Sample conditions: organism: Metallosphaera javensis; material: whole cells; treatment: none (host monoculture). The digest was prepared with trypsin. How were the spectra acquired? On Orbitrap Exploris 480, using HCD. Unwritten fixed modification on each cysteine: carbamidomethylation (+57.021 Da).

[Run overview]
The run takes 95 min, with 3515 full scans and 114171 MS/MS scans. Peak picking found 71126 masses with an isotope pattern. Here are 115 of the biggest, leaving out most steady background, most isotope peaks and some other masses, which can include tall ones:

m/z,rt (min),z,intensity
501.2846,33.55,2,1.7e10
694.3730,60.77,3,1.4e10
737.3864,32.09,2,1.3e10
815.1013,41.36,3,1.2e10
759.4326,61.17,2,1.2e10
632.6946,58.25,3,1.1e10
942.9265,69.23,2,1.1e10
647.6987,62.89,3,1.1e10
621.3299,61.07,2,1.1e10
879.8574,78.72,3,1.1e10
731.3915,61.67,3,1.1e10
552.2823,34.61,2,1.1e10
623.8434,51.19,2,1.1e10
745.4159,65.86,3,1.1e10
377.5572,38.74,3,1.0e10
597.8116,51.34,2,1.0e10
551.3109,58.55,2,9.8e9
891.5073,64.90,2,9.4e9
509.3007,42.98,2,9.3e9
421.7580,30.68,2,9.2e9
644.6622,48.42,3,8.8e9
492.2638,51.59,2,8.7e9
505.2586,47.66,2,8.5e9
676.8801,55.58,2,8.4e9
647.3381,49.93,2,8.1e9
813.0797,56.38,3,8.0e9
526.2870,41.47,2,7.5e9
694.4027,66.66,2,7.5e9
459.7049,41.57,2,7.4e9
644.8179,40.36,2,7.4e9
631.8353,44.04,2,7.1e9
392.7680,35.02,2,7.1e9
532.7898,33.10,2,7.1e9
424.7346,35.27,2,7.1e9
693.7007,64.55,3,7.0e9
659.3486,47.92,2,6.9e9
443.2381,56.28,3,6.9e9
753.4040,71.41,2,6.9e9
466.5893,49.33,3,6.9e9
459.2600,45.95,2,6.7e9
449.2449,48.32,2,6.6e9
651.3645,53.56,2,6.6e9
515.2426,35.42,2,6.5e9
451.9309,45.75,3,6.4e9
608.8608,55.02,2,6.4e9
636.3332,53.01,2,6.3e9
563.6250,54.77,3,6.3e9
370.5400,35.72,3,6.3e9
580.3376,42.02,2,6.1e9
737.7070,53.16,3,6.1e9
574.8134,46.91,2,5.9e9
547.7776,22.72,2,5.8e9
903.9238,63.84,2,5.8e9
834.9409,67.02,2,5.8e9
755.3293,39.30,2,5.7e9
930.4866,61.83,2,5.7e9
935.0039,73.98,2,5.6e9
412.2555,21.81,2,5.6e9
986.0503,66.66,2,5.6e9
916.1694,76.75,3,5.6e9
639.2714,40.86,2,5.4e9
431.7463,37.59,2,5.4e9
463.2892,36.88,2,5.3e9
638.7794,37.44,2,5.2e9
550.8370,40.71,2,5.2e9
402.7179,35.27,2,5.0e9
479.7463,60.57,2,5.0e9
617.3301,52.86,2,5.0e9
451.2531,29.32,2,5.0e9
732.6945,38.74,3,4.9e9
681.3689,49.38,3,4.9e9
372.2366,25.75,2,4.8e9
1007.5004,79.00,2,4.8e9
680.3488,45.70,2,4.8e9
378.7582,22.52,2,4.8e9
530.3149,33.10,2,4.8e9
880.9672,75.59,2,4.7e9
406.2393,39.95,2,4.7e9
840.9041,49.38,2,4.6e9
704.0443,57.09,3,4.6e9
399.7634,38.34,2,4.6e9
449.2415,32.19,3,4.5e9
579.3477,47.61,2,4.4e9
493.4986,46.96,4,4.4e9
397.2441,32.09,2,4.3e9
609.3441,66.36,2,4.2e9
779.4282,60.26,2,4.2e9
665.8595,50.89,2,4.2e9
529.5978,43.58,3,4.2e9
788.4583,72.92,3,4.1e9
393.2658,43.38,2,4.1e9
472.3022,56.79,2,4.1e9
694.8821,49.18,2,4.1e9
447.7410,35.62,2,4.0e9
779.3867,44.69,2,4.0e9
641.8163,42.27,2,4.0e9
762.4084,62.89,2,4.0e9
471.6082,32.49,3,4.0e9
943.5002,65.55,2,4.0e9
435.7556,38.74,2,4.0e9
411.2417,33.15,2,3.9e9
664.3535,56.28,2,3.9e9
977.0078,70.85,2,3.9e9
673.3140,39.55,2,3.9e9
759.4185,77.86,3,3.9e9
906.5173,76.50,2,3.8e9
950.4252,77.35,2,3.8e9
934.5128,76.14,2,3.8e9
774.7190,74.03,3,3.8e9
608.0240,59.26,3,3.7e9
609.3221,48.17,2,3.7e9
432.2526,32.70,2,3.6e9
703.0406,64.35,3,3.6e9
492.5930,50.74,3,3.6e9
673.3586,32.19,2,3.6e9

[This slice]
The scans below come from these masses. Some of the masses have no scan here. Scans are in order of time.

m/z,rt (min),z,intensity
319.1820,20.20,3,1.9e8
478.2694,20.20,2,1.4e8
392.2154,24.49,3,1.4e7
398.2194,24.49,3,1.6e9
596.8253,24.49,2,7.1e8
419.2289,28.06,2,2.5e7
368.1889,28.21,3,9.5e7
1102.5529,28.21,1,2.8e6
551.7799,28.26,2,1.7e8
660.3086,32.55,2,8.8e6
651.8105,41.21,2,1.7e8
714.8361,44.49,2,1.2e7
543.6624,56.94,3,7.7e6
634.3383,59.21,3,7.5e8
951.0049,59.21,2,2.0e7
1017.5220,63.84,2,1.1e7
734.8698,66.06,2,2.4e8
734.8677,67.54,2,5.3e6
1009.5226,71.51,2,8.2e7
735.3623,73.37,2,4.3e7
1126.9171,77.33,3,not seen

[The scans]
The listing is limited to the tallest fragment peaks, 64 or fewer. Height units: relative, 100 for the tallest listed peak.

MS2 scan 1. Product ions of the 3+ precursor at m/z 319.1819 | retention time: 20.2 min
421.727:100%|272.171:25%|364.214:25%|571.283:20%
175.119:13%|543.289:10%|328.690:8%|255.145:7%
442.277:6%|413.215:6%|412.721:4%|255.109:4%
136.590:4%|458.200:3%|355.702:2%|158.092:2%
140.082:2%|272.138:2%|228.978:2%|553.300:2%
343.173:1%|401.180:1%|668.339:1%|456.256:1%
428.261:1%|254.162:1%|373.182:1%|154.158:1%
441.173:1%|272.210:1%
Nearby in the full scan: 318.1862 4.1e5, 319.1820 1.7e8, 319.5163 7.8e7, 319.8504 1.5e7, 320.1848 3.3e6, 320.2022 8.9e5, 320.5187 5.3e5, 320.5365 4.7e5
Annotated peaks: 136.59 -> y2++; 158.09 -> y1-NH3+; 175.12 -> y1+; 254.16 -> y2-H2O+; 255.15 -> y2-NH3+; 272.14 -> internal DR; 272.17 -> y2+; 343.17 -> internal REG; 355.70 -> y6-NH3++; 364.21 -> y6++; 401.18 -> internal DRE; 412.72 -> y7-H2O++; 413.22 -> y7-NH3++; 421.73 -> y7++; 442.28 -> y4+; 456.26 -> internal REGI; 458.20 -> internal DREG; 543.29 -> a5+; 571.28 -> b5+
Assignment: IDREGIPR
ID confidence: high, 99%
Other contenders: none close

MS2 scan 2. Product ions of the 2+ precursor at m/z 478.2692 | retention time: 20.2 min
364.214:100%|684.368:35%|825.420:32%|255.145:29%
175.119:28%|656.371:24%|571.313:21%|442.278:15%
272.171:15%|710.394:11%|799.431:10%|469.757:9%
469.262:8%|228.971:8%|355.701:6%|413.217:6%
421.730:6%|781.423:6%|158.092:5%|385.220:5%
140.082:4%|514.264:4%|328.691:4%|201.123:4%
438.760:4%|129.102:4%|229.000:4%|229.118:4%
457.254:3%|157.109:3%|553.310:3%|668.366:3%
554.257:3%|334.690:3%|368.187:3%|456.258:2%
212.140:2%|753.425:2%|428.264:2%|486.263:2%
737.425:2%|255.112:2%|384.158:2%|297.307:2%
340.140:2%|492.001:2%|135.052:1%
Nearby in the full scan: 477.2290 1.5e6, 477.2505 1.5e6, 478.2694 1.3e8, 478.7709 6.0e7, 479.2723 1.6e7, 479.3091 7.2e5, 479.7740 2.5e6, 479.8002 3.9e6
Same neutral mass as scan 1, at another charge and at about the same time. Recurring here: scan 1's y1+, y2+, y4+, y6++ and y7++.
Annotated peaks: 157.11 -> y1-H2O+; 158.09 -> y1-NH3+; 175.12 -> y1+; 201.12 -> a2+; 229.12 -> b2+; 255.15 -> y2-NH3+; 272.17 -> y2+; 355.70 -> y6-NH3++; 364.21 -> y6++; 385.22 -> b3+; 413.22 -> y7-NH3++; 421.73 -> y7++; 442.28 -> y4+; 456.26 -> internal REGI; 469.26 -> precursor-H2O++; 469.76 -> precursor-NH3++; 514.26 -> b4+; 553.31 -> y5-H2O+; 554.26 -> b5-NH3+; 571.31 -> y5+; 656.37 -> a6+; 684.37 -> b6+; 710.39 -> y6-NH3+; 753.43 -> a7+; 781.42 -> b7+; 825.42 -> y7-NH3+
Assignment: IDREGIPR
ID confidence: high, 99%
Other contenders: none close

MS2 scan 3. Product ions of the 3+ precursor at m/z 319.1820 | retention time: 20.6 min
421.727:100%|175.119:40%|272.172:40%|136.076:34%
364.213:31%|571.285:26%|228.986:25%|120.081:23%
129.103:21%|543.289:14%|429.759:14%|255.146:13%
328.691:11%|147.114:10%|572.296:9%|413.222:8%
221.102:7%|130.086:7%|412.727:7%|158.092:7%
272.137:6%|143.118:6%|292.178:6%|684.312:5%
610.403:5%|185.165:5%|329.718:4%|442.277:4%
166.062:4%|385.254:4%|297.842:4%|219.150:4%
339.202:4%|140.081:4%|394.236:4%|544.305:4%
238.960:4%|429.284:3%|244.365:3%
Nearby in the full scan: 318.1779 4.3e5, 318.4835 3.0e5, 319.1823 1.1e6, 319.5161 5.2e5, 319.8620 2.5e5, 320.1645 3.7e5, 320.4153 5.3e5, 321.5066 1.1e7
The same precursor as scan 1 and at about the same time. Recurring here: that scan's b5+, y1+, y2+, y4+, y6++ and y7++.
Annotated peaks: 158.09 -> y1-NH3+; 175.12 -> y1+; 255.15 -> y2-NH3+; 272.14 -> internal DR; 272.17 -> y2+; 364.21 -> y6++; 385.25 -> y3+; 421.73 -> y7++; 442.28 -> y4+; 543.29 -> a5+; 571.29 -> b5+
Assignment: IDREGIPR
ID confidence: high, 99%
Other contenders: none close

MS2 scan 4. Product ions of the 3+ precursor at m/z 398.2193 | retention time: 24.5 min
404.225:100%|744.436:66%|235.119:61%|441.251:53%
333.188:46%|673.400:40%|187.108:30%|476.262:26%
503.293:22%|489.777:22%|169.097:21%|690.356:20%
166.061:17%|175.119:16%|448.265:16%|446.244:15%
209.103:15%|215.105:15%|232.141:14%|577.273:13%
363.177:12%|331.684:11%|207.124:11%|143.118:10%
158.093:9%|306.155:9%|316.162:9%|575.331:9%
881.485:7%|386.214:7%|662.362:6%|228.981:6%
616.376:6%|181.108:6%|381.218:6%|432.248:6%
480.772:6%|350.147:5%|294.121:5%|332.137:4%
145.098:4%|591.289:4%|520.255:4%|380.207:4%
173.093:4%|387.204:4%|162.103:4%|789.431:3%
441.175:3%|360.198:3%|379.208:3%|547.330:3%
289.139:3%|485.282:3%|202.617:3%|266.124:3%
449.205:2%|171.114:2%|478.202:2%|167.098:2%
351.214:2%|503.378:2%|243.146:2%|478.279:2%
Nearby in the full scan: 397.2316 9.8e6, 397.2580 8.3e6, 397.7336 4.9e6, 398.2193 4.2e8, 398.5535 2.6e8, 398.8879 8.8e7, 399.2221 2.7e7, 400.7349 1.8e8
Annotated peaks: 143.12 -> internal GL-CO; 145.10 -> internal AT-CO; 158.09 -> y1-NH3+; 167.10 -> y3++; 171.11 -> internal GL; 173.09 -> internal AT; 175.12 -> y1+; 181.11 -> internal HA-CO; 187.11 -> a2+; 202.62 -> y4++; 207.12 -> internal PH-CO; 209.10 -> internal HA; 215.11 -> b2+; 232.14 -> y2+; 235.12 -> internal PH; 243.15 -> y5-H2O++; 266.12 -> internal HAG; 289.14 -> b6++; 306.16 -> internal PHA; 316.16 -> y3-NH3+; 333.19 -> y3+; 350.15 -> internal DPH; 363.18 -> internal PHAG; 379.21 -> internal HAGL; 386.21 -> y4-H2O+; 387.20 -> y4-NH3+; 404.23 -> y4+; 432.25 -> y9-H2O++; 441.25 -> y9++; 476.26 -> internal PHAGL; 480.77 -> y10-H2O++; 485.28 -> y5-H2O+; 489.78 -> y10++; 503.29 -> y5+; 520.26 -> b5+; 575.33 -> internal PHAGLV; 577.27 -> b6+; 616.38 -> y6+; 662.36 -> a7+; 673.40 -> y7+; 690.36 -> b7+; 744.44 -> y8+; 789.43 -> b8+; 881.49 -> y9+
Assignment: VDPHAGLVATGR
ID confidence: high, 99%
Other contenders: none close

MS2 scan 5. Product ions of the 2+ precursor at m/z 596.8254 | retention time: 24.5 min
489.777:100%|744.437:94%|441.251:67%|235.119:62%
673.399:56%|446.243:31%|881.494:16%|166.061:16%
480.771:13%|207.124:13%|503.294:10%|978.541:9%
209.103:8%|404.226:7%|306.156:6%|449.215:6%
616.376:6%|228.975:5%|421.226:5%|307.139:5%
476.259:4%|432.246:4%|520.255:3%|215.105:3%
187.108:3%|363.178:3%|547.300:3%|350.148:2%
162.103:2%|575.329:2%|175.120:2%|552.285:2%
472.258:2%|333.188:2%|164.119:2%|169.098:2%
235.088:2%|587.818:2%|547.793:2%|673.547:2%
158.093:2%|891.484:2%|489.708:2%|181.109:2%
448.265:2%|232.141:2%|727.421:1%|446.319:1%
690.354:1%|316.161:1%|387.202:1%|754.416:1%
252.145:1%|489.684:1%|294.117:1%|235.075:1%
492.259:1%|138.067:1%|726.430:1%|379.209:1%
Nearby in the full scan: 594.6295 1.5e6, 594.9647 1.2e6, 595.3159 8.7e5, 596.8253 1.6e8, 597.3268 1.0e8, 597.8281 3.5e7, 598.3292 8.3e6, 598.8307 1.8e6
Same neutral mass as scan 4, in a different charge state and at about the same time. Recurring here: that scan's y4+, y5+, y6+, y7+, y8+, y9+, y9++ and y10++.
Annotated peaks: 158.09 -> y1-NH3+; 175.12 -> y1+; 181.11 -> internal HA-CO; 187.11 -> a2+; 207.12 -> internal PH-CO; 209.10 -> internal HA; 215.11 -> b2+; 232.14 -> y2+; 235.12 -> internal PH; 306.16 -> internal PHA; 316.16 -> y3-NH3+; 333.19 -> y3+; 350.15 -> internal DPH; 363.18 -> internal PHAG; 379.21 -> internal HAGL; 387.20 -> y4-NH3+; 404.23 -> y4+; 432.25 -> y9-H2O++; 441.25 -> y9++; 449.22 -> b4+; 472.26 -> b10-H2O++; 476.26 -> internal PHAGL; 480.77 -> y10-H2O++; 489.78 -> y10++; 492.26 -> a5+; 503.29 -> y5+; 520.26 -> b5+; 575.33 -> internal PHAGLV; 587.82 -> precursor-H2O++; 616.38 -> y6+; 673.40 -> y7+; 690.35 -> b7+; 726.43 -> y8-H2O+; 744.44 -> y8+; 881.49 -> y9+; 978.54 -> y10+
Assignment: VDPHAGLVATGR
ID confidence: high, 99%
Other contenders: none close

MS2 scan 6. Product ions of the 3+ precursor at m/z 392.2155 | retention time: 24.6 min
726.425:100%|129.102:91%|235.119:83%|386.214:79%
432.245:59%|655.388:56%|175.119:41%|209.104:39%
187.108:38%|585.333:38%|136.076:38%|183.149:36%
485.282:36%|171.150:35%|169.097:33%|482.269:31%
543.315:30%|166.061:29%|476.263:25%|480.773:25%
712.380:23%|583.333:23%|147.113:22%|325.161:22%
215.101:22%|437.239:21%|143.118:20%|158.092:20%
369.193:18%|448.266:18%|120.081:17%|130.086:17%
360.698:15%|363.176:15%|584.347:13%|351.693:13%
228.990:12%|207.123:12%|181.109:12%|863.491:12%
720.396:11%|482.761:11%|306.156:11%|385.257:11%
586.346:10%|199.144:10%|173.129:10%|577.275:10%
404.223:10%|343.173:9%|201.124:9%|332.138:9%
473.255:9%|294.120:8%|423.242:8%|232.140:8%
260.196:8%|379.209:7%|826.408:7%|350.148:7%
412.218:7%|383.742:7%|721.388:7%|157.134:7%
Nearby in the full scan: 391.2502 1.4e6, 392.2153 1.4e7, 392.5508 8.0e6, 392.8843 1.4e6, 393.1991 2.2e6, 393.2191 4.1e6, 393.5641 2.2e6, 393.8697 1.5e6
Against scan 4, the neutral mass is about 18.01 Da lighter. Recurring here: scan 4's b2+, b6+, y1+ and y2+. Shifted by that mass, divided by the ion's charge: scan 4's y3++ to 158.09, y4+ to 386.21, y5+ to 485.28, y7+ to 655.39, y8+ to 726.43.
Annotated peaks: 158.09 -> y3++; 175.12 -> y1+; 187.11 -> a2+; 215.10 -> b2+; 232.14 -> y2+; 306.16 -> internal PHA; 350.15 -> internal DPH; 363.18 -> internal PHAG; 379.21 -> internal HAGL; 386.21 -> y4+; 423.24 -> y9-H2O++; 432.25 -> y9++; 476.26 -> internal PHAGL; 480.77 -> y10++; 485.28 -> y5+; 577.28 -> b6+; 655.39 -> y7+; 726.43 -> y8+; 863.49 -> y9+
Assignment: VDPHAGLVAT[Dehydrated]GR
ID confidence: fairly high, 85%
Other contenders: none close

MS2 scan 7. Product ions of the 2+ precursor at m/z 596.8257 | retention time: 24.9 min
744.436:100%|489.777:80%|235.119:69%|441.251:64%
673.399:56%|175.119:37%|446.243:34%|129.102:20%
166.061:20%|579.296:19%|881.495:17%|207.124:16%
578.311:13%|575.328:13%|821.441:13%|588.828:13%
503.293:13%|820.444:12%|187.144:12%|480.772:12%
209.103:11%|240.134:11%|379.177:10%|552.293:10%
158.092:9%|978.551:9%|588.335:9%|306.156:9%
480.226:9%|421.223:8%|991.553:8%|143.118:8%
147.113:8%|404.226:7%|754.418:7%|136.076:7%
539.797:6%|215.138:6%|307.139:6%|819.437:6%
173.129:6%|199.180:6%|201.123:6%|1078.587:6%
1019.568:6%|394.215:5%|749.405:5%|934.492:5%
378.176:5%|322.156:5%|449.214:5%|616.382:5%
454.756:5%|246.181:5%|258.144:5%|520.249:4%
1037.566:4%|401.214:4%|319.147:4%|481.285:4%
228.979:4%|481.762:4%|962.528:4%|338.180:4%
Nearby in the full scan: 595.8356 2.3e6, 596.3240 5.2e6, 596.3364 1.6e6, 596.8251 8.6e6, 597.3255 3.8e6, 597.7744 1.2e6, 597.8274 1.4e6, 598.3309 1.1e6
The same precursor as scan 5 and at about the same time. Shared peaks include that scan's y5+, y6+, y7+, y8+, y9+, y9++, y10+ and y10++.
Annotated peaks: 158.09 -> y1-NH3+; 175.12 -> y1+; 207.12 -> internal PH-CO; 209.10 -> internal HA; 235.12 -> internal PH; 306.16 -> internal PHA; 404.23 -> y4+; 421.22 -> a4+; 441.25 -> y9++; 449.21 -> b4+; 480.77 -> y10-H2O++; 489.78 -> y10++; 503.29 -> y5+; 520.25 -> b5+; 575.33 -> internal PHAGLV; 616.38 -> y6+; 673.40 -> y7+; 744.44 -> y8+; 881.50 -> y9+; 978.55 -> y10+
Assignment: VDPHAGLVATGR
ID confidence: high, 99%
Other contenders: none close

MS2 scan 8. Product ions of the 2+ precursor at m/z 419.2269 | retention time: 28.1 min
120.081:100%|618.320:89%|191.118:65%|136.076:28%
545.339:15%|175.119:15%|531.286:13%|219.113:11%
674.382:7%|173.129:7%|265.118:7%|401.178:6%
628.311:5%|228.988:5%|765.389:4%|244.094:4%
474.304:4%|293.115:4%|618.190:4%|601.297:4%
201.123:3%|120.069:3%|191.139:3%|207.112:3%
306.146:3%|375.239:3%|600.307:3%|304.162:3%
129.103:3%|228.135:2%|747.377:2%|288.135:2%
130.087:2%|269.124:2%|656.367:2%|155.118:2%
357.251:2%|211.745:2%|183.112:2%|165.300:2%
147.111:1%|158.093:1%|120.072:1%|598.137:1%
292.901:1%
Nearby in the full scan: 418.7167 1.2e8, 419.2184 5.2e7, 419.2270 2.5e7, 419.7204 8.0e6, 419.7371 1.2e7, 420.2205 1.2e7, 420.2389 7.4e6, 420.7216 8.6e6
Annotated peaks: 136.08 -> imm(Y); 158.09 -> y1-NH3+; 175.12 -> y1+; 265.12 -> a2+; 293.12 -> b2+; 375.24 -> y3+; 474.30 -> y4+; 545.34 -> y5+; 656.37 -> y6-H2O+; 674.38 -> y6+
Assignment: YEAVSLR
ID confidence: fairly high, 85%
Other contenders: none close

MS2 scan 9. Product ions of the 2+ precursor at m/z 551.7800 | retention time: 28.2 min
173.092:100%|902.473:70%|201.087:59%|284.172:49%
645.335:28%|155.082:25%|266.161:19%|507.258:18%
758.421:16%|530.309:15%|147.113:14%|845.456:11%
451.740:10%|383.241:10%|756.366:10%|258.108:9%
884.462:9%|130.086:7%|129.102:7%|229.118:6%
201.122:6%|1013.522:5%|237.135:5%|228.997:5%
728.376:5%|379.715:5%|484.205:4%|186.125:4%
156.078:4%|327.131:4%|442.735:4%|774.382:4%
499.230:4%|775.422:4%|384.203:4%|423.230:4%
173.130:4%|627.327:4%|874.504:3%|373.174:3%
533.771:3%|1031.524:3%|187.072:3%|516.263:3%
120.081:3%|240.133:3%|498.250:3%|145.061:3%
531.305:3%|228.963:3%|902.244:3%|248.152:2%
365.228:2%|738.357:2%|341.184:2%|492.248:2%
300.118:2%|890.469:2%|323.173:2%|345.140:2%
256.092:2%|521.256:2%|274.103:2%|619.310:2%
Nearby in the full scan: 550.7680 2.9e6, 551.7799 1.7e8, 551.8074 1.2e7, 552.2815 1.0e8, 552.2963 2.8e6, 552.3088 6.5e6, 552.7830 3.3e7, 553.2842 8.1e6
Annotated peaks: 120.08 -> imm(F); 129.10 -> y1-H2O+; 130.09 -> y1-NH3+; 145.06 -> internal GS; 147.11 -> y1+; 173.09 -> a2+; 173.13 -> internal SL-CO; 187.07 -> internal EG; 201.09 -> b2+; 201.12 -> internal SL; 229.12 -> internal LD; 237.14 -> internal VH; 256.09 -> internal EGS-H2O; 258.11 -> b3+; 266.16 -> y2-H2O+; 274.10 -> internal EGS; 284.17 -> y2+; 323.17 -> y5++; 327.13 -> b4-H2O+; 345.14 -> b4+; 365.23 -> y3-H2O+; 373.17 -> internal GSLD; 379.72 -> y6++; 383.24 -> y3+; 384.20 -> internal FVH; 423.23 -> y7++; 442.74 -> y8-H2O++; 451.74 -> y8++; 499.23 -> internal DFVH; 507.26 -> y9-H2O++; 516.26 -> y9++; 530.31 -> y4+; 627.33 -> y5-H2O+; 645.34 -> y5+; 758.42 -> y6+; 845.46 -> y7+; 884.46 -> y8-H2O+; 902.47 -> y8+; 1031.52 -> y9+
Assignment: AEGSLDFVHK
ID confidence: high, 99%
Other contenders: none close

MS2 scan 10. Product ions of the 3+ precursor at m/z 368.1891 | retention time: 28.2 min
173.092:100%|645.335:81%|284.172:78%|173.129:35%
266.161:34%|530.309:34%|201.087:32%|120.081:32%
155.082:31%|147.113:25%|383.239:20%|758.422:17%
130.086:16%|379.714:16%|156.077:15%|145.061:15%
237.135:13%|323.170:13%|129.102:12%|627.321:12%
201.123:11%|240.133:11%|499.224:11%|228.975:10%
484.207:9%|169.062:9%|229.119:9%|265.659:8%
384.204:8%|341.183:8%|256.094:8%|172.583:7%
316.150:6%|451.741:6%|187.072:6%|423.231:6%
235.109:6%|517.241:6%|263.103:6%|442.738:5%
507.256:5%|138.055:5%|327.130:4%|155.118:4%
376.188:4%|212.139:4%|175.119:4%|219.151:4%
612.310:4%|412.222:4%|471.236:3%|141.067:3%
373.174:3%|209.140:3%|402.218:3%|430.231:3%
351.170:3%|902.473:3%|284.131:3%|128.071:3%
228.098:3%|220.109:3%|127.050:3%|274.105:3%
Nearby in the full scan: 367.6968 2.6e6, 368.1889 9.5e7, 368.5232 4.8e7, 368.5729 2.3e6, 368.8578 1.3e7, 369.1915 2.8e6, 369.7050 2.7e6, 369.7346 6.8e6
The same neutral mass as scan 9, in a different charge state and at about the same time. The peaks in common include scan 9's y4+, y5+, y5++, y6+, y6++, y7++, y8+ and y8++.
Annotated peaks: 120.08 -> imm(F); 127.05 -> internal GS-H2O; 129.10 -> y1-H2O+; 130.09 -> y1-NH3+; 145.06 -> internal GS; 147.11 -> y1+; 169.06 -> internal EG-H2O; 173.09 -> a2+; 173.13 -> internal SL-CO; 187.07 -> internal EG; 201.09 -> b2+; 201.12 -> internal SL; 209.14 -> internal VH-CO; 229.12 -> internal LD; 235.11 -> internal DF-CO; 237.14 -> internal VH; 256.09 -> internal EGS-H2O; 263.10 -> internal DF; 265.66 -> y4++; 266.16 -> y2-H2O+; 274.11 -> internal EGS; 284.17 -> y2+; 316.15 -> internal SLD; 323.17 -> y5++; 327.13 -> b4-H2O+; 373.17 -> internal GSLD; 376.19 -> internal LDF; 379.71 -> y6++; 383.24 -> y3+; 384.20 -> internal FVH; 423.23 -> y7++; 442.74 -> y8-H2O++; 451.74 -> y8++; 507.26 -> y9-H2O++; 530.31 -> y4+; 627.32 -> y5-H2O+; 645.34 -> y5+; 758.42 -> y6+; 902.47 -> y8+
Assignment: AEGSLDFVHK
ID confidence: high, 99%
Other contenders: none close

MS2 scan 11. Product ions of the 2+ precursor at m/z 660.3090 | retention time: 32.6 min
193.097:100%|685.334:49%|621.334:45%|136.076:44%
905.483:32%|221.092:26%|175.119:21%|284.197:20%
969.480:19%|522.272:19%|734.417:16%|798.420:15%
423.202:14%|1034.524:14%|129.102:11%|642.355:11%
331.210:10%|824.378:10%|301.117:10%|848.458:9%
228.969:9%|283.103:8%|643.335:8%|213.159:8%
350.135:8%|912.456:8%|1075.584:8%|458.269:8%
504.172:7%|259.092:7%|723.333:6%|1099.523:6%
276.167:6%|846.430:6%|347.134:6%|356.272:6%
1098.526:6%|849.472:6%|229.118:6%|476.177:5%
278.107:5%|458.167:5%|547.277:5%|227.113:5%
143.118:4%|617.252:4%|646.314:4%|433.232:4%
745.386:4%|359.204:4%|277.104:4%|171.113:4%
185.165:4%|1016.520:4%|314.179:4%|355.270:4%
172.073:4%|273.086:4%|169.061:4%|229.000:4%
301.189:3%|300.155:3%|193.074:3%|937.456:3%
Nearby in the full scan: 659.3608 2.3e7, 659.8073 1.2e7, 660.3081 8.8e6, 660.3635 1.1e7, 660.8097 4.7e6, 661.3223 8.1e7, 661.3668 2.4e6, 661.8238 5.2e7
Annotated peaks: 136.08 -> imm(Y); 172.07 -> internal GN; 175.12 -> y1+; 193.10 -> a2+; 221.09 -> b2+; 276.17 -> y2+; 350.14 -> b3+; 359.20 -> y3-CH4SO+; 423.20 -> y3+; 458.27 -> y4-CH4SO+; 504.17 -> b5-NH3+; 522.27 -> y4+; 617.25 -> b6-NH3+; 621.33 -> y5-CH4SO+; 685.33 -> y5+; 734.42 -> y6-CH4SO+; 798.42 -> y6+; 848.46 -> y7-CH4SO+; 905.48 -> y8-CH4SO+; 912.46 -> y7+; 969.48 -> y8+; 1034.52 -> y9-CH4SO+; 1098.53 -> y9+; 1099.52 -> y9+ 13C
Assignment: GYEGNIYVM[Oxidation]TR selected as M+1
ID confidence: high, 99%
Other contenders: none close

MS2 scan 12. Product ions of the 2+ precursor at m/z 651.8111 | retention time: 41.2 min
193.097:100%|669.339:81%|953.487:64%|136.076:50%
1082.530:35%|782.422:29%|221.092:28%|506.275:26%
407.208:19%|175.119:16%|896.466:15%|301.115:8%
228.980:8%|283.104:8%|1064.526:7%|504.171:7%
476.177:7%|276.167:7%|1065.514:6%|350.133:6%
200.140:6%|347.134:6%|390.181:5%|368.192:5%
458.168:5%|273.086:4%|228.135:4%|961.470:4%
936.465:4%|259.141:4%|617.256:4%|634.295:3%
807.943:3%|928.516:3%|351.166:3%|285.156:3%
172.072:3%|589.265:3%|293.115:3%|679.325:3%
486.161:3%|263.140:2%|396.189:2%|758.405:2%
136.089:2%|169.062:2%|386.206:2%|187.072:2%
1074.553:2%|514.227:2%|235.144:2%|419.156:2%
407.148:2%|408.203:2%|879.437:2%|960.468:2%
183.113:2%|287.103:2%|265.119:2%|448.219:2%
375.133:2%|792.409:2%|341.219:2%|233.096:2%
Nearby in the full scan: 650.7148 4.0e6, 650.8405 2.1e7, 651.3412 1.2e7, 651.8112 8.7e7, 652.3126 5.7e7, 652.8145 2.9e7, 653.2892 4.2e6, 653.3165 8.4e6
Annotated peaks: 136.08 -> imm(Y); 169.06 -> internal EG-H2O; 172.07 -> internal GN; 175.12 -> y1+; 187.07 -> internal EG; 193.10 -> a2+; 200.14 -> internal NI-CO; 221.09 -> b2+; 228.14 -> internal NI; 233.10 -> internal MT; 235.14 -> internal YV-CO; 259.14 -> y2-NH3+; 263.14 -> internal YV; 265.12 -> internal YE-CO; 276.17 -> y2+; 283.10 -> internal EGN-H2O; 285.16 -> internal GNI; 293.12 -> internal YE; 301.12 -> internal EGN; 350.13 -> b3+; 390.18 -> y3-NH3+; 407.21 -> y3+; 448.22 -> internal GNIY; 504.17 -> b5-NH3+; 506.28 -> y4+; 617.26 -> b6-NH3+; 669.34 -> y5+; 782.42 -> y6+; 879.44 -> y7-NH3+; 896.47 -> y7+; 936.47 -> y8-NH3+; 953.49 -> y8+; 1064.53 -> y9-H2O+; 1082.53 -> y9+
Assignment: GYEGNIYVMTR
ID confidence: high, 99%
Other contenders: none close

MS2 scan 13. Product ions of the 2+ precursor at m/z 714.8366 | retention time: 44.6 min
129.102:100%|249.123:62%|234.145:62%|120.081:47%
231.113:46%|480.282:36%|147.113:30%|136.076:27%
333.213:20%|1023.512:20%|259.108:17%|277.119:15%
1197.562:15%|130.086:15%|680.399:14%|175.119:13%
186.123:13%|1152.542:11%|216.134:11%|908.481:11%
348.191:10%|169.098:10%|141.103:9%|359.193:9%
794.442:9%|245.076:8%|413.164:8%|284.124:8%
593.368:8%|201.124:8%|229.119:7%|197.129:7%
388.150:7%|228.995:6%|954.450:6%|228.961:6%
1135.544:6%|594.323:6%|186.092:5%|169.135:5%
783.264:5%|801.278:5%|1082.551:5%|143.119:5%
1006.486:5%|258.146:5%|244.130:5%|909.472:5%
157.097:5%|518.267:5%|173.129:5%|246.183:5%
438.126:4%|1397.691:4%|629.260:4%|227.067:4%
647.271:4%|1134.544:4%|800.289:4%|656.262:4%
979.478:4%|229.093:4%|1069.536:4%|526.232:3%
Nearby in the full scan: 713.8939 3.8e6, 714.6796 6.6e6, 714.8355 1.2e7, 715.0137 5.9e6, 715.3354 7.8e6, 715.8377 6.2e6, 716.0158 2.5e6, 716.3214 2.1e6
Annotated peaks: 120.08 -> imm(F); 129.10 -> y1-H2O+; 130.09 -> y1-NH3+; 147.11 -> y1+; 173.13 -> internal SI-CO; 201.12 -> internal SI; 216.13 -> y2-H2O+; 227.07 -> internal ED-H2O; 229.09 -> internal NN; 234.15 -> y2+; 245.08 -> internal ED; 249.12 -> a2+; 259.11 -> b2-H2O+; 277.12 -> b2+; 333.21 -> y3+; 348.19 -> internal SIF; 388.15 -> b3-H2O+; 480.28 -> y4+; 593.37 -> y5+; 680.40 -> y6+; 794.44 -> y7+; 908.48 -> y8+; 1006.49 -> y9-NH3+; 1023.51 -> y9+; 1134.54 -> y10-H2O+
Assignment: EFEDNNSIFVSK
ID confidence: high, 99%
Other contenders: none close

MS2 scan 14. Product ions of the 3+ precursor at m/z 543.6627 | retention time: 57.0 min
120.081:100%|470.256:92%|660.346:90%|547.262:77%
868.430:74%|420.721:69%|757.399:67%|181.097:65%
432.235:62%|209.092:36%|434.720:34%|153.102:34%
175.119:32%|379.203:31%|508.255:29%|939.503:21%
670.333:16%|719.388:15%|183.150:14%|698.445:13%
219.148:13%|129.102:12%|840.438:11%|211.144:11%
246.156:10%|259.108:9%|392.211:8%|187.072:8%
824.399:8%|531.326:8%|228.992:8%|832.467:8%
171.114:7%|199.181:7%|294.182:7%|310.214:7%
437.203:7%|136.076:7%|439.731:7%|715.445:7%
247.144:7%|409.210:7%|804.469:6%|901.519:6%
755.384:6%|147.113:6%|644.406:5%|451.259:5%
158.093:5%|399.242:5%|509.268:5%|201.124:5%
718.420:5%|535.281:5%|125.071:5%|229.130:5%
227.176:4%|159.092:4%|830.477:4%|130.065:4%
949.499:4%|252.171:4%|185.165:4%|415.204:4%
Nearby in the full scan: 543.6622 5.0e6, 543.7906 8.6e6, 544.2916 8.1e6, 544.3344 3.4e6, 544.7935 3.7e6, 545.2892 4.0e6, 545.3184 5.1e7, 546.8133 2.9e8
Annotated peaks: no ion series assigned
Assignment: unassigned

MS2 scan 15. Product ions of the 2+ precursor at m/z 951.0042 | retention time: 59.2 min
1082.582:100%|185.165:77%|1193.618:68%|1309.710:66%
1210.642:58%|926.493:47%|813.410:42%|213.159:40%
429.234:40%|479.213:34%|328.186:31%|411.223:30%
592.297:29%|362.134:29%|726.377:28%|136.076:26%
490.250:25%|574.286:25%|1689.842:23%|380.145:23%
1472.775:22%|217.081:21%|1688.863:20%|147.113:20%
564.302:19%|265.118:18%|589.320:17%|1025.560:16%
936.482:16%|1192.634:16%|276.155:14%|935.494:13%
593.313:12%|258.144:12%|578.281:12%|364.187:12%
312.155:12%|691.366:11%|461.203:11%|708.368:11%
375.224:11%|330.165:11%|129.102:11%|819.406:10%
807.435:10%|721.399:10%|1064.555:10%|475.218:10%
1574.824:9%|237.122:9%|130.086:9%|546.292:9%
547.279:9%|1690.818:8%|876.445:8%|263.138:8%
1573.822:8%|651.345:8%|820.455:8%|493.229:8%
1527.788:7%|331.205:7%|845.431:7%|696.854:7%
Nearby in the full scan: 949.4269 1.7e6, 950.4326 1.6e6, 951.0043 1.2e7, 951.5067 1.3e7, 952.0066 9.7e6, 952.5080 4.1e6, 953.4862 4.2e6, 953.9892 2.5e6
Annotated peaks: 129.10 -> y1-H2O+; 130.09 -> y1-NH3+; 136.08 -> imm(Y); 147.11 -> y1+; 185.17 -> a2+; 213.16 -> b2+; 217.08 -> internal DT; 237.12 -> internal TY-CO; 258.14 -> y2-H2O+; 263.14 -> internal YV; 265.12 -> internal TY; 276.16 -> y2+; 312.16 -> internal IDT-H2O; 328.19 -> b3+; 330.17 -> internal IDT; 362.13 -> internal DTY-H2O; 364.19 -> internal TYV; 375.22 -> y3+; 380.15 -> internal DTY; 411.22 -> b4-H2O+; 429.23 -> b4+; 479.21 -> internal DTYV; 490.25 -> y4+; 493.23 -> internal IDTY; 564.30 -> a5+; 574.29 -> b5-H2O+; 589.32 -> y5+; 592.30 -> b5+; 691.37 -> b6+; 708.37 -> y6-H2O+; 726.38 -> y6+; 813.41 -> y7+; 876.45 -> b8+; 926.49 -> y8+; 1025.56 -> y9+; 1082.58 -> y10+; 1192.63 -> y11-H2O+; 1193.62 -> y11-NH3+; 1210.64 -> y11+; 1309.71 -> y12+; 1472.78 -> y13+; 1573.82 -> y14+; 1574.82 -> y14+ 13C
Assignment: VIDTYVQGVLSHVDVEK
ID confidence: high, 99%
Other contenders: none close

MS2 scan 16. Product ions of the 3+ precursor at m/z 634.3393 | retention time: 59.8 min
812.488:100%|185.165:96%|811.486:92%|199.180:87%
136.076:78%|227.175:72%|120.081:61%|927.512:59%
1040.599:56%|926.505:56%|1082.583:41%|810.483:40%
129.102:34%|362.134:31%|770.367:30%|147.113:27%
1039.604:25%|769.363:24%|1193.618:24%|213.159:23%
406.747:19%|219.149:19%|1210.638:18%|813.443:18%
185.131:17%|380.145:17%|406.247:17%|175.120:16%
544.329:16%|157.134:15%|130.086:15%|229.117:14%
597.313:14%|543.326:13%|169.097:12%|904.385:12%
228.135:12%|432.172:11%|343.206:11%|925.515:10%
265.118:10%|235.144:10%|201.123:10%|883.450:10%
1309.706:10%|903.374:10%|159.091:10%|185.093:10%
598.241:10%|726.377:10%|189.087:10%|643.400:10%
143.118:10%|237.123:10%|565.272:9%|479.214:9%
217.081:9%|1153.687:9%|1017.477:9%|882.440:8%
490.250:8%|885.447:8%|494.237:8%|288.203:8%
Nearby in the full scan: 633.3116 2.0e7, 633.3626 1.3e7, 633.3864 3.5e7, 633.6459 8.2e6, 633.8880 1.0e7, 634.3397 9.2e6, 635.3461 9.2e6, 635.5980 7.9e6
Same neutral mass as scan 15, at another charge. The peaks in common include scan 15's b2+, y1+, y4+, y6+, y10+, y11+ and y12+.
Annotated peaks: 129.10 -> y1-H2O+; 130.09 -> y1-NH3+; 136.08 -> imm(Y); 147.11 -> y1+; 185.17 -> a2+; 213.16 -> b2+; 362.13 -> internal DTY-H2O; 380.15 -> internal DTY; 479.21 -> internal DTYV; 490.25 -> y4+; 597.31 -> y11-NH3++; 726.38 -> y6+; 1082.58 -> y10+; 1193.62 -> y11-NH3+; 1210.64 -> y11+; 1309.71 -> y12+
Assignment: VIDTYVQGVLSHVDVEK
ID confidence: high, 99%
Other contenders: none close
Apparently also in the isolation window: ILIDPAVSLAPR, 2+, precursor 632.88. Ions: 175.12 -> y1+; 227.18 -> b2+; 343.21 -> y3+; 543.33 -> y5+; 810.48 -> y8+; 925.52 -> y9+

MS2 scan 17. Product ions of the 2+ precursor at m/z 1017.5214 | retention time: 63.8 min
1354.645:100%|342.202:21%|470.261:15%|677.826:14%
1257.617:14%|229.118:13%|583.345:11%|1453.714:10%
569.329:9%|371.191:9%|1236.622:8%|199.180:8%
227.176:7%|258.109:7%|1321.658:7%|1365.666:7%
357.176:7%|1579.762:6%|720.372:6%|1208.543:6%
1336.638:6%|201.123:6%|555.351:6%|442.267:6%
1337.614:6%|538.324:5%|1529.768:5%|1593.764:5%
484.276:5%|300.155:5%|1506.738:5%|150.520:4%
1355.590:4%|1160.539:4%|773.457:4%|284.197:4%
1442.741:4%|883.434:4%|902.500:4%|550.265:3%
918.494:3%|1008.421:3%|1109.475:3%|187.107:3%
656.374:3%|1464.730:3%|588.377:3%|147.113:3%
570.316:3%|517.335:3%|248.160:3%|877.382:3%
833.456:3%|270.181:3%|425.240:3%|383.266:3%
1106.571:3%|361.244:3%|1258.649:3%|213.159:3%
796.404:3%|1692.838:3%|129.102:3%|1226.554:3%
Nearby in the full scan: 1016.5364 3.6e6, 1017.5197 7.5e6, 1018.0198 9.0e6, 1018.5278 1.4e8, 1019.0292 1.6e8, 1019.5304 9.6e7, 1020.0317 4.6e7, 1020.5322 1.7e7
Annotated peaks: 199.18 -> a2+; 227.18 -> b2+; 342.20 -> b3+; 550.27 -> y4+; 656.37 -> y6-CH4SO+; 720.37 -> y6+; 833.46 -> y7+; 1106.57 -> y9+; 1321.66 -> y12+; 1442.74 -> y14-CH4SO+; 1506.74 -> y14+; 1529.77 -> y15-CH4SO+; 1593.76 -> y15+; 1692.84 -> y16+
Assignment: ILDVSGQGGTSWIAVEM[Oxidation]VR
ID confidence: high, 99%
Other contenders: none close

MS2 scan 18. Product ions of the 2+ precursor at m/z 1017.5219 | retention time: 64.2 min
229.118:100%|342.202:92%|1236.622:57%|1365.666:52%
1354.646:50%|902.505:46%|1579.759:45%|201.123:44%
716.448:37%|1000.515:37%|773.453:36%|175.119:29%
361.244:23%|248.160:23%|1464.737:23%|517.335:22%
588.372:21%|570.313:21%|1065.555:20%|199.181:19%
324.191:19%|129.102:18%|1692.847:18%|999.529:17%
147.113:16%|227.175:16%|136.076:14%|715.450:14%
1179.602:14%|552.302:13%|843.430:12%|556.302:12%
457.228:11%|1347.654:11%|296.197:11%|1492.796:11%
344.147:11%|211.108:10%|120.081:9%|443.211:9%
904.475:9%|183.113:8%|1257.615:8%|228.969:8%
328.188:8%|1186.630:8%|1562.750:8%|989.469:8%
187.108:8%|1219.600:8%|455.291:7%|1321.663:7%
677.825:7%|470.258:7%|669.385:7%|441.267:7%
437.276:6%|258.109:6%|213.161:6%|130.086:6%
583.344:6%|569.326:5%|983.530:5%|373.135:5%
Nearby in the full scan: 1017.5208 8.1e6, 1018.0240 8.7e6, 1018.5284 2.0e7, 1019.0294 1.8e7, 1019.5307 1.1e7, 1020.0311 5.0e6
The same precursor as scan 17 and at about the same time. The peaks in common include that scan's b2+, b3+, y12+ and y16+.
Annotated peaks: 175.12 -> y1+; 199.18 -> a2+; 227.18 -> b2+; 324.19 -> b3-H2O+; 342.20 -> b3+; 441.27 -> b4+; 1321.66 -> y12+; 1692.85 -> y16+
Assignment: ILDVSGQGGTSWIAVEM[Oxidation]VR
ID confidence: fairly high, 90%
Other contenders: none close

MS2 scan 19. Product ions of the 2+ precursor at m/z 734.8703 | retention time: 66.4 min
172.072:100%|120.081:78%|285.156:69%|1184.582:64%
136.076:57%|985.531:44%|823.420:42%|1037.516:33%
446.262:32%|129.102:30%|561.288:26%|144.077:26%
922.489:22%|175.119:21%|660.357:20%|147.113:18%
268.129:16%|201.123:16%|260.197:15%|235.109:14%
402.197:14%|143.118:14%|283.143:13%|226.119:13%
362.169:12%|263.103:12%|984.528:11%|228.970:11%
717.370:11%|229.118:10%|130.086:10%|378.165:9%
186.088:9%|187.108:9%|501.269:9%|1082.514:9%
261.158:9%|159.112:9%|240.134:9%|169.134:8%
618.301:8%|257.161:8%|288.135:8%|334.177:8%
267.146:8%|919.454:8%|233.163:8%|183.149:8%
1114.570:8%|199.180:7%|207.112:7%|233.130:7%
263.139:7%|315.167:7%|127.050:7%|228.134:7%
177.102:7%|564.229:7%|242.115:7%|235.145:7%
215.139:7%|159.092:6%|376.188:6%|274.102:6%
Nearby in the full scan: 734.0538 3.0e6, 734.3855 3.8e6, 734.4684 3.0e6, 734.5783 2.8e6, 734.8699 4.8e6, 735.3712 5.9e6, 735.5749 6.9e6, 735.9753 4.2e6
Annotated peaks: 120.08 -> imm(F); 129.10 -> y1-H2O+; 130.09 -> y1-NH3+; 136.08 -> imm(Y); 144.08 -> a2+; 147.11 -> y1+; 172.07 -> b2+; 233.16 -> internal IF-CO; 235.11 -> internal FD-CO; 235.15 -> internal VY-CO; 257.16 -> a3+; 260.20 -> y2+; 261.16 -> internal IF; 263.10 -> internal FD; 263.14 -> internal VY; 267.15 -> b3-H2O+; 268.13 -> b3-NH3+; 285.16 -> b3+; 362.17 -> internal FDV; 376.19 -> internal IFD; 378.17 -> internal DVY; 446.26 -> y4+; 561.29 -> y5+; 660.36 -> y6+; 823.42 -> y7+; 922.49 -> y8+; 1037.52 -> y9+; 1184.58 -> y10+
Assignment: NGIFDVYVDGELK
ID confidence: high, 99%
Other contenders: none close

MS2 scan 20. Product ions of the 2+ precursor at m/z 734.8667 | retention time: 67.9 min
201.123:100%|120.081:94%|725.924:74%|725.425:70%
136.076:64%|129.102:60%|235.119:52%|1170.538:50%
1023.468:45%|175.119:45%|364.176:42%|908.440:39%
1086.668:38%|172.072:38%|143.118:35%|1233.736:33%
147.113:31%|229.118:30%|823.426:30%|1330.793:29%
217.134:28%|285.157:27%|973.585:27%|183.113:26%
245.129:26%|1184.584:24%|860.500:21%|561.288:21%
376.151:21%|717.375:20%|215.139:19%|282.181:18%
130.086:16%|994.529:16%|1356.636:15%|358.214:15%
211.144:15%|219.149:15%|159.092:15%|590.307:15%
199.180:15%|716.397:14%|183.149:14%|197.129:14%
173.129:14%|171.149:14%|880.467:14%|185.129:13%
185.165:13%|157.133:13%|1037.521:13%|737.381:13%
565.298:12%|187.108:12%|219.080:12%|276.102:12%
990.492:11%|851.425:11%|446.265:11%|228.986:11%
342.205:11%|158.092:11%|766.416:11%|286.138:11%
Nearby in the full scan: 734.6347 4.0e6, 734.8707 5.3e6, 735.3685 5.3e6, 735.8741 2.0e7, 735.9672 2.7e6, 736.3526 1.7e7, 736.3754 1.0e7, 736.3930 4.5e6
The same precursor as scan 19. Shared peaks include scan 19's b2+, b3+, y1+, y4+, y5+, y7+, y9+ and y10+.
Annotated peaks: 120.08 -> imm(F); 129.10 -> y1-H2O+; 130.09 -> y1-NH3+; 136.08 -> imm(Y); 147.11 -> y1+; 172.07 -> b2+; 285.16 -> b3+; 446.27 -> y4+; 561.29 -> y5+; 823.43 -> y7+; 908.44 -> b8+; 1023.47 -> b9+; 1037.52 -> y9+; 1184.58 -> y10+
Assignment: NGIFDVYVDGELK
ID confidence: high, 99%
Other contenders: none close

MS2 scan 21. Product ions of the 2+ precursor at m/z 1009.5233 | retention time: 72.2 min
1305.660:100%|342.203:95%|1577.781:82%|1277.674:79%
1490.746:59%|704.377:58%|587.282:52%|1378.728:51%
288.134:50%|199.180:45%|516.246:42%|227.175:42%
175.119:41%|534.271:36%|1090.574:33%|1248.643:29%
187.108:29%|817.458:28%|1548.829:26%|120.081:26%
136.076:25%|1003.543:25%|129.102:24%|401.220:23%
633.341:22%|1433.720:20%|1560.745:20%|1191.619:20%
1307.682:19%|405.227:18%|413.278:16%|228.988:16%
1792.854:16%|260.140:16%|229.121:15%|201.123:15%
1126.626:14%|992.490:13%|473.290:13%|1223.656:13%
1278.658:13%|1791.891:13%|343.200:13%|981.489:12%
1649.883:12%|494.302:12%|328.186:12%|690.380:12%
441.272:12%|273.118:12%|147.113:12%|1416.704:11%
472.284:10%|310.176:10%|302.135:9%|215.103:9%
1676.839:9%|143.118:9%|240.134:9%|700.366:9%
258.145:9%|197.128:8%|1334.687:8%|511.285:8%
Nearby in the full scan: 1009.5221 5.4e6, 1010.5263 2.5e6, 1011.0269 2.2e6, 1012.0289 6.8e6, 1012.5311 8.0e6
Relative to scan 17, this peptide measures about 16.00 Da lighter. Recurring here: scan 17's b2+ and b3+. Moved by the same mass: that scan's y4+ to 534.27, y6+ to 704.38, y7+ to 817.46, y9+ to 1090.57, y12+ to 1305.66.
Annotated peaks: 175.12 -> y1+; 187.11 -> internal VS; 199.18 -> a2+; 201.12 -> internal LD-CO; 215.10 -> internal DV; 227.18 -> b2+; 229.12 -> internal LD; 273.12 -> internal SGQ; 302.14 -> internal DVS; 328.19 -> internal LDV; 342.20 -> b3+; 405.23 -> y3+; 413.28 -> a4+; 441.27 -> b4+; 534.27 -> y4+; 633.34 -> y5+; 704.38 -> y6+; 817.46 -> y7+; 1003.54 -> y8+; 1090.57 -> y9+; 1191.62 -> y10+; 1248.64 -> y11+; 1305.66 -> y12+; 1416.70 -> y13-NH3+; 1433.72 -> y13+; 1490.75 -> y14+; 1560.75 -> y15-NH3+; 1577.78 -> y15+; 1676.84 -> y16+; 1791.89 -> y17+
Assignment: ILDVSGQGGTSWIAVEMVR
ID confidence: high, 99%
Other contenders: none close

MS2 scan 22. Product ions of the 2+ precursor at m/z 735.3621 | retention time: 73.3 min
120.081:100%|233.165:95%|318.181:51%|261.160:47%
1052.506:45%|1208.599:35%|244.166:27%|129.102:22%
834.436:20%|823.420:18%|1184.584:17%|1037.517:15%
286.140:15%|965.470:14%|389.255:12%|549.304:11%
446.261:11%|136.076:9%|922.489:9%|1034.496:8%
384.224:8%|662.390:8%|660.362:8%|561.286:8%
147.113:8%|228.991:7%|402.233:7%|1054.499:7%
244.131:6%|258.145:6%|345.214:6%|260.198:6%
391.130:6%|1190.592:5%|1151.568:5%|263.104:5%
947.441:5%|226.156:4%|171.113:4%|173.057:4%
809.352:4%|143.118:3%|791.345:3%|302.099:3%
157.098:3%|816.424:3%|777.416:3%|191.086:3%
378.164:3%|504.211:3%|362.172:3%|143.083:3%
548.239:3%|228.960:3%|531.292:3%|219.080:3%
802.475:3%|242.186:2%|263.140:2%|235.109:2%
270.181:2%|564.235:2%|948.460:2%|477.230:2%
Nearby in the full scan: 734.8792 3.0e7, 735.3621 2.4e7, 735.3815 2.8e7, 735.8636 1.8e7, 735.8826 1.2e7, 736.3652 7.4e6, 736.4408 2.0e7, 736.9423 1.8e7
Compared with scan 19, this peptide measures about 0.98 Da heavier. Recurring here: scan 19's y2+, y4+, y5+, y6+, y7+, y8+, y9+ and y10+. Moved by the same mass: scan 19's b2+ to 173.06, b3+ to 286.14.
Annotated peaks: 120.08 -> imm(F); 129.10 -> y1-H2O+; 136.08 -> imm(Y); 147.11 -> y1+; 173.06 -> b2+; 242.19 -> y2-H2O+; 258.15 -> a3+; 260.20 -> y2+; 286.14 -> b3+; 302.10 -> internal DGE; 318.18 -> internal GIF; 362.17 -> internal FDV; 378.16 -> internal DVY; 446.26 -> y4+; 548.24 -> b5+; 561.29 -> y5+; 660.36 -> y6+; 823.42 -> y7+; 922.49 -> y8+; 1037.52 -> y9+; 1184.58 -> y10+
Assignment: N[Deamidated]GIFDVYVDGELK
ID confidence: high, 98%
Other contenders: none close

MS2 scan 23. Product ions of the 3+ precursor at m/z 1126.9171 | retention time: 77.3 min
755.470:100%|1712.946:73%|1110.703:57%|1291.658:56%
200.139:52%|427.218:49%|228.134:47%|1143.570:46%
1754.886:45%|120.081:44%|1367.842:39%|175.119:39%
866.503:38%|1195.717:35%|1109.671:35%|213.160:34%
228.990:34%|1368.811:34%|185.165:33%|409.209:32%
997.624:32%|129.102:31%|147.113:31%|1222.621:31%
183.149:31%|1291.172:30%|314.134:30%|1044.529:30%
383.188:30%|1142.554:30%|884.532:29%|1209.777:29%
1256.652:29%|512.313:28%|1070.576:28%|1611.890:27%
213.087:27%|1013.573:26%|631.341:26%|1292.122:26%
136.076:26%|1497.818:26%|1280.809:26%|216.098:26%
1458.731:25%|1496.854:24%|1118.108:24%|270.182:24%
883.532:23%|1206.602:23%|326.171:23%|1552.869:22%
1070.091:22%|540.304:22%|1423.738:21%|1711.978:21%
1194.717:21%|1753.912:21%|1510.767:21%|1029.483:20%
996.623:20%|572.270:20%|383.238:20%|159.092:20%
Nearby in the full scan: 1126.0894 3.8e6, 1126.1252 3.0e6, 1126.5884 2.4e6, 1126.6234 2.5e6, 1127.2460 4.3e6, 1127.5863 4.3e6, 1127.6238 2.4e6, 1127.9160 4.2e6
Annotated peaks: 129.10 -> y1-H2O+; 147.11 -> y1+; 159.09 -> imm(W); 200.14 -> a2+; 228.13 -> b2+; 572.27 -> b5+; 631.34 -> y5+; 1044.53 -> y8+; 1291.17 -> y22++; 1458.73 -> y11+; 1510.77 -> y26-NH3++
Assignment: NLNTELIGLSVDSNISHIEWVNWIEQNLK
ID confidence: fairly high, 90%
Other contenders: none close

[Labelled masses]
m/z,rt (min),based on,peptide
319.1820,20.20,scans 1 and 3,IDREGIPR
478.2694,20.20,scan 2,IDREGIPR
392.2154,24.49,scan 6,VDPHAGLVAT[Dehydrated]GR
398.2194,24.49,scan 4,VDPHAGLVATGR
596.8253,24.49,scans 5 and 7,VDPHAGLVATGR
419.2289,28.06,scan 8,YEAVSLR
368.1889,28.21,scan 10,AEGSLDFVHK
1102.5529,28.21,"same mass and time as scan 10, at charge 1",AEGSLDFVHK
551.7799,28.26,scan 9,AEGSLDFVHK
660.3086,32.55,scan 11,GYEGNIYVM[Oxidation]TR selected as M+1
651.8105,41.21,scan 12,GYEGNIYVMTR
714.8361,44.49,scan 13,EFEDNNSIFVSK
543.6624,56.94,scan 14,unassigned
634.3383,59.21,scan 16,VIDTYVQGVLSHVDVEK
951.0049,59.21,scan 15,VIDTYVQGVLSHVDVEK
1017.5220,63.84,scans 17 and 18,ILDVSGQGGTSWIAVEM[Oxidation]VR
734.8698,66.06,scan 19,NGIFDVYVDGELK
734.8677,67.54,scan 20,NGIFDVYVDGELK
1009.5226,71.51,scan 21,ILDVSGQGGTSWIAVEMVR
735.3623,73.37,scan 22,N[Deamidated]GIFDVYVDGELK
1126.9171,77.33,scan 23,NLNTELIGLSVDSNISHIEWVNWIEQNLK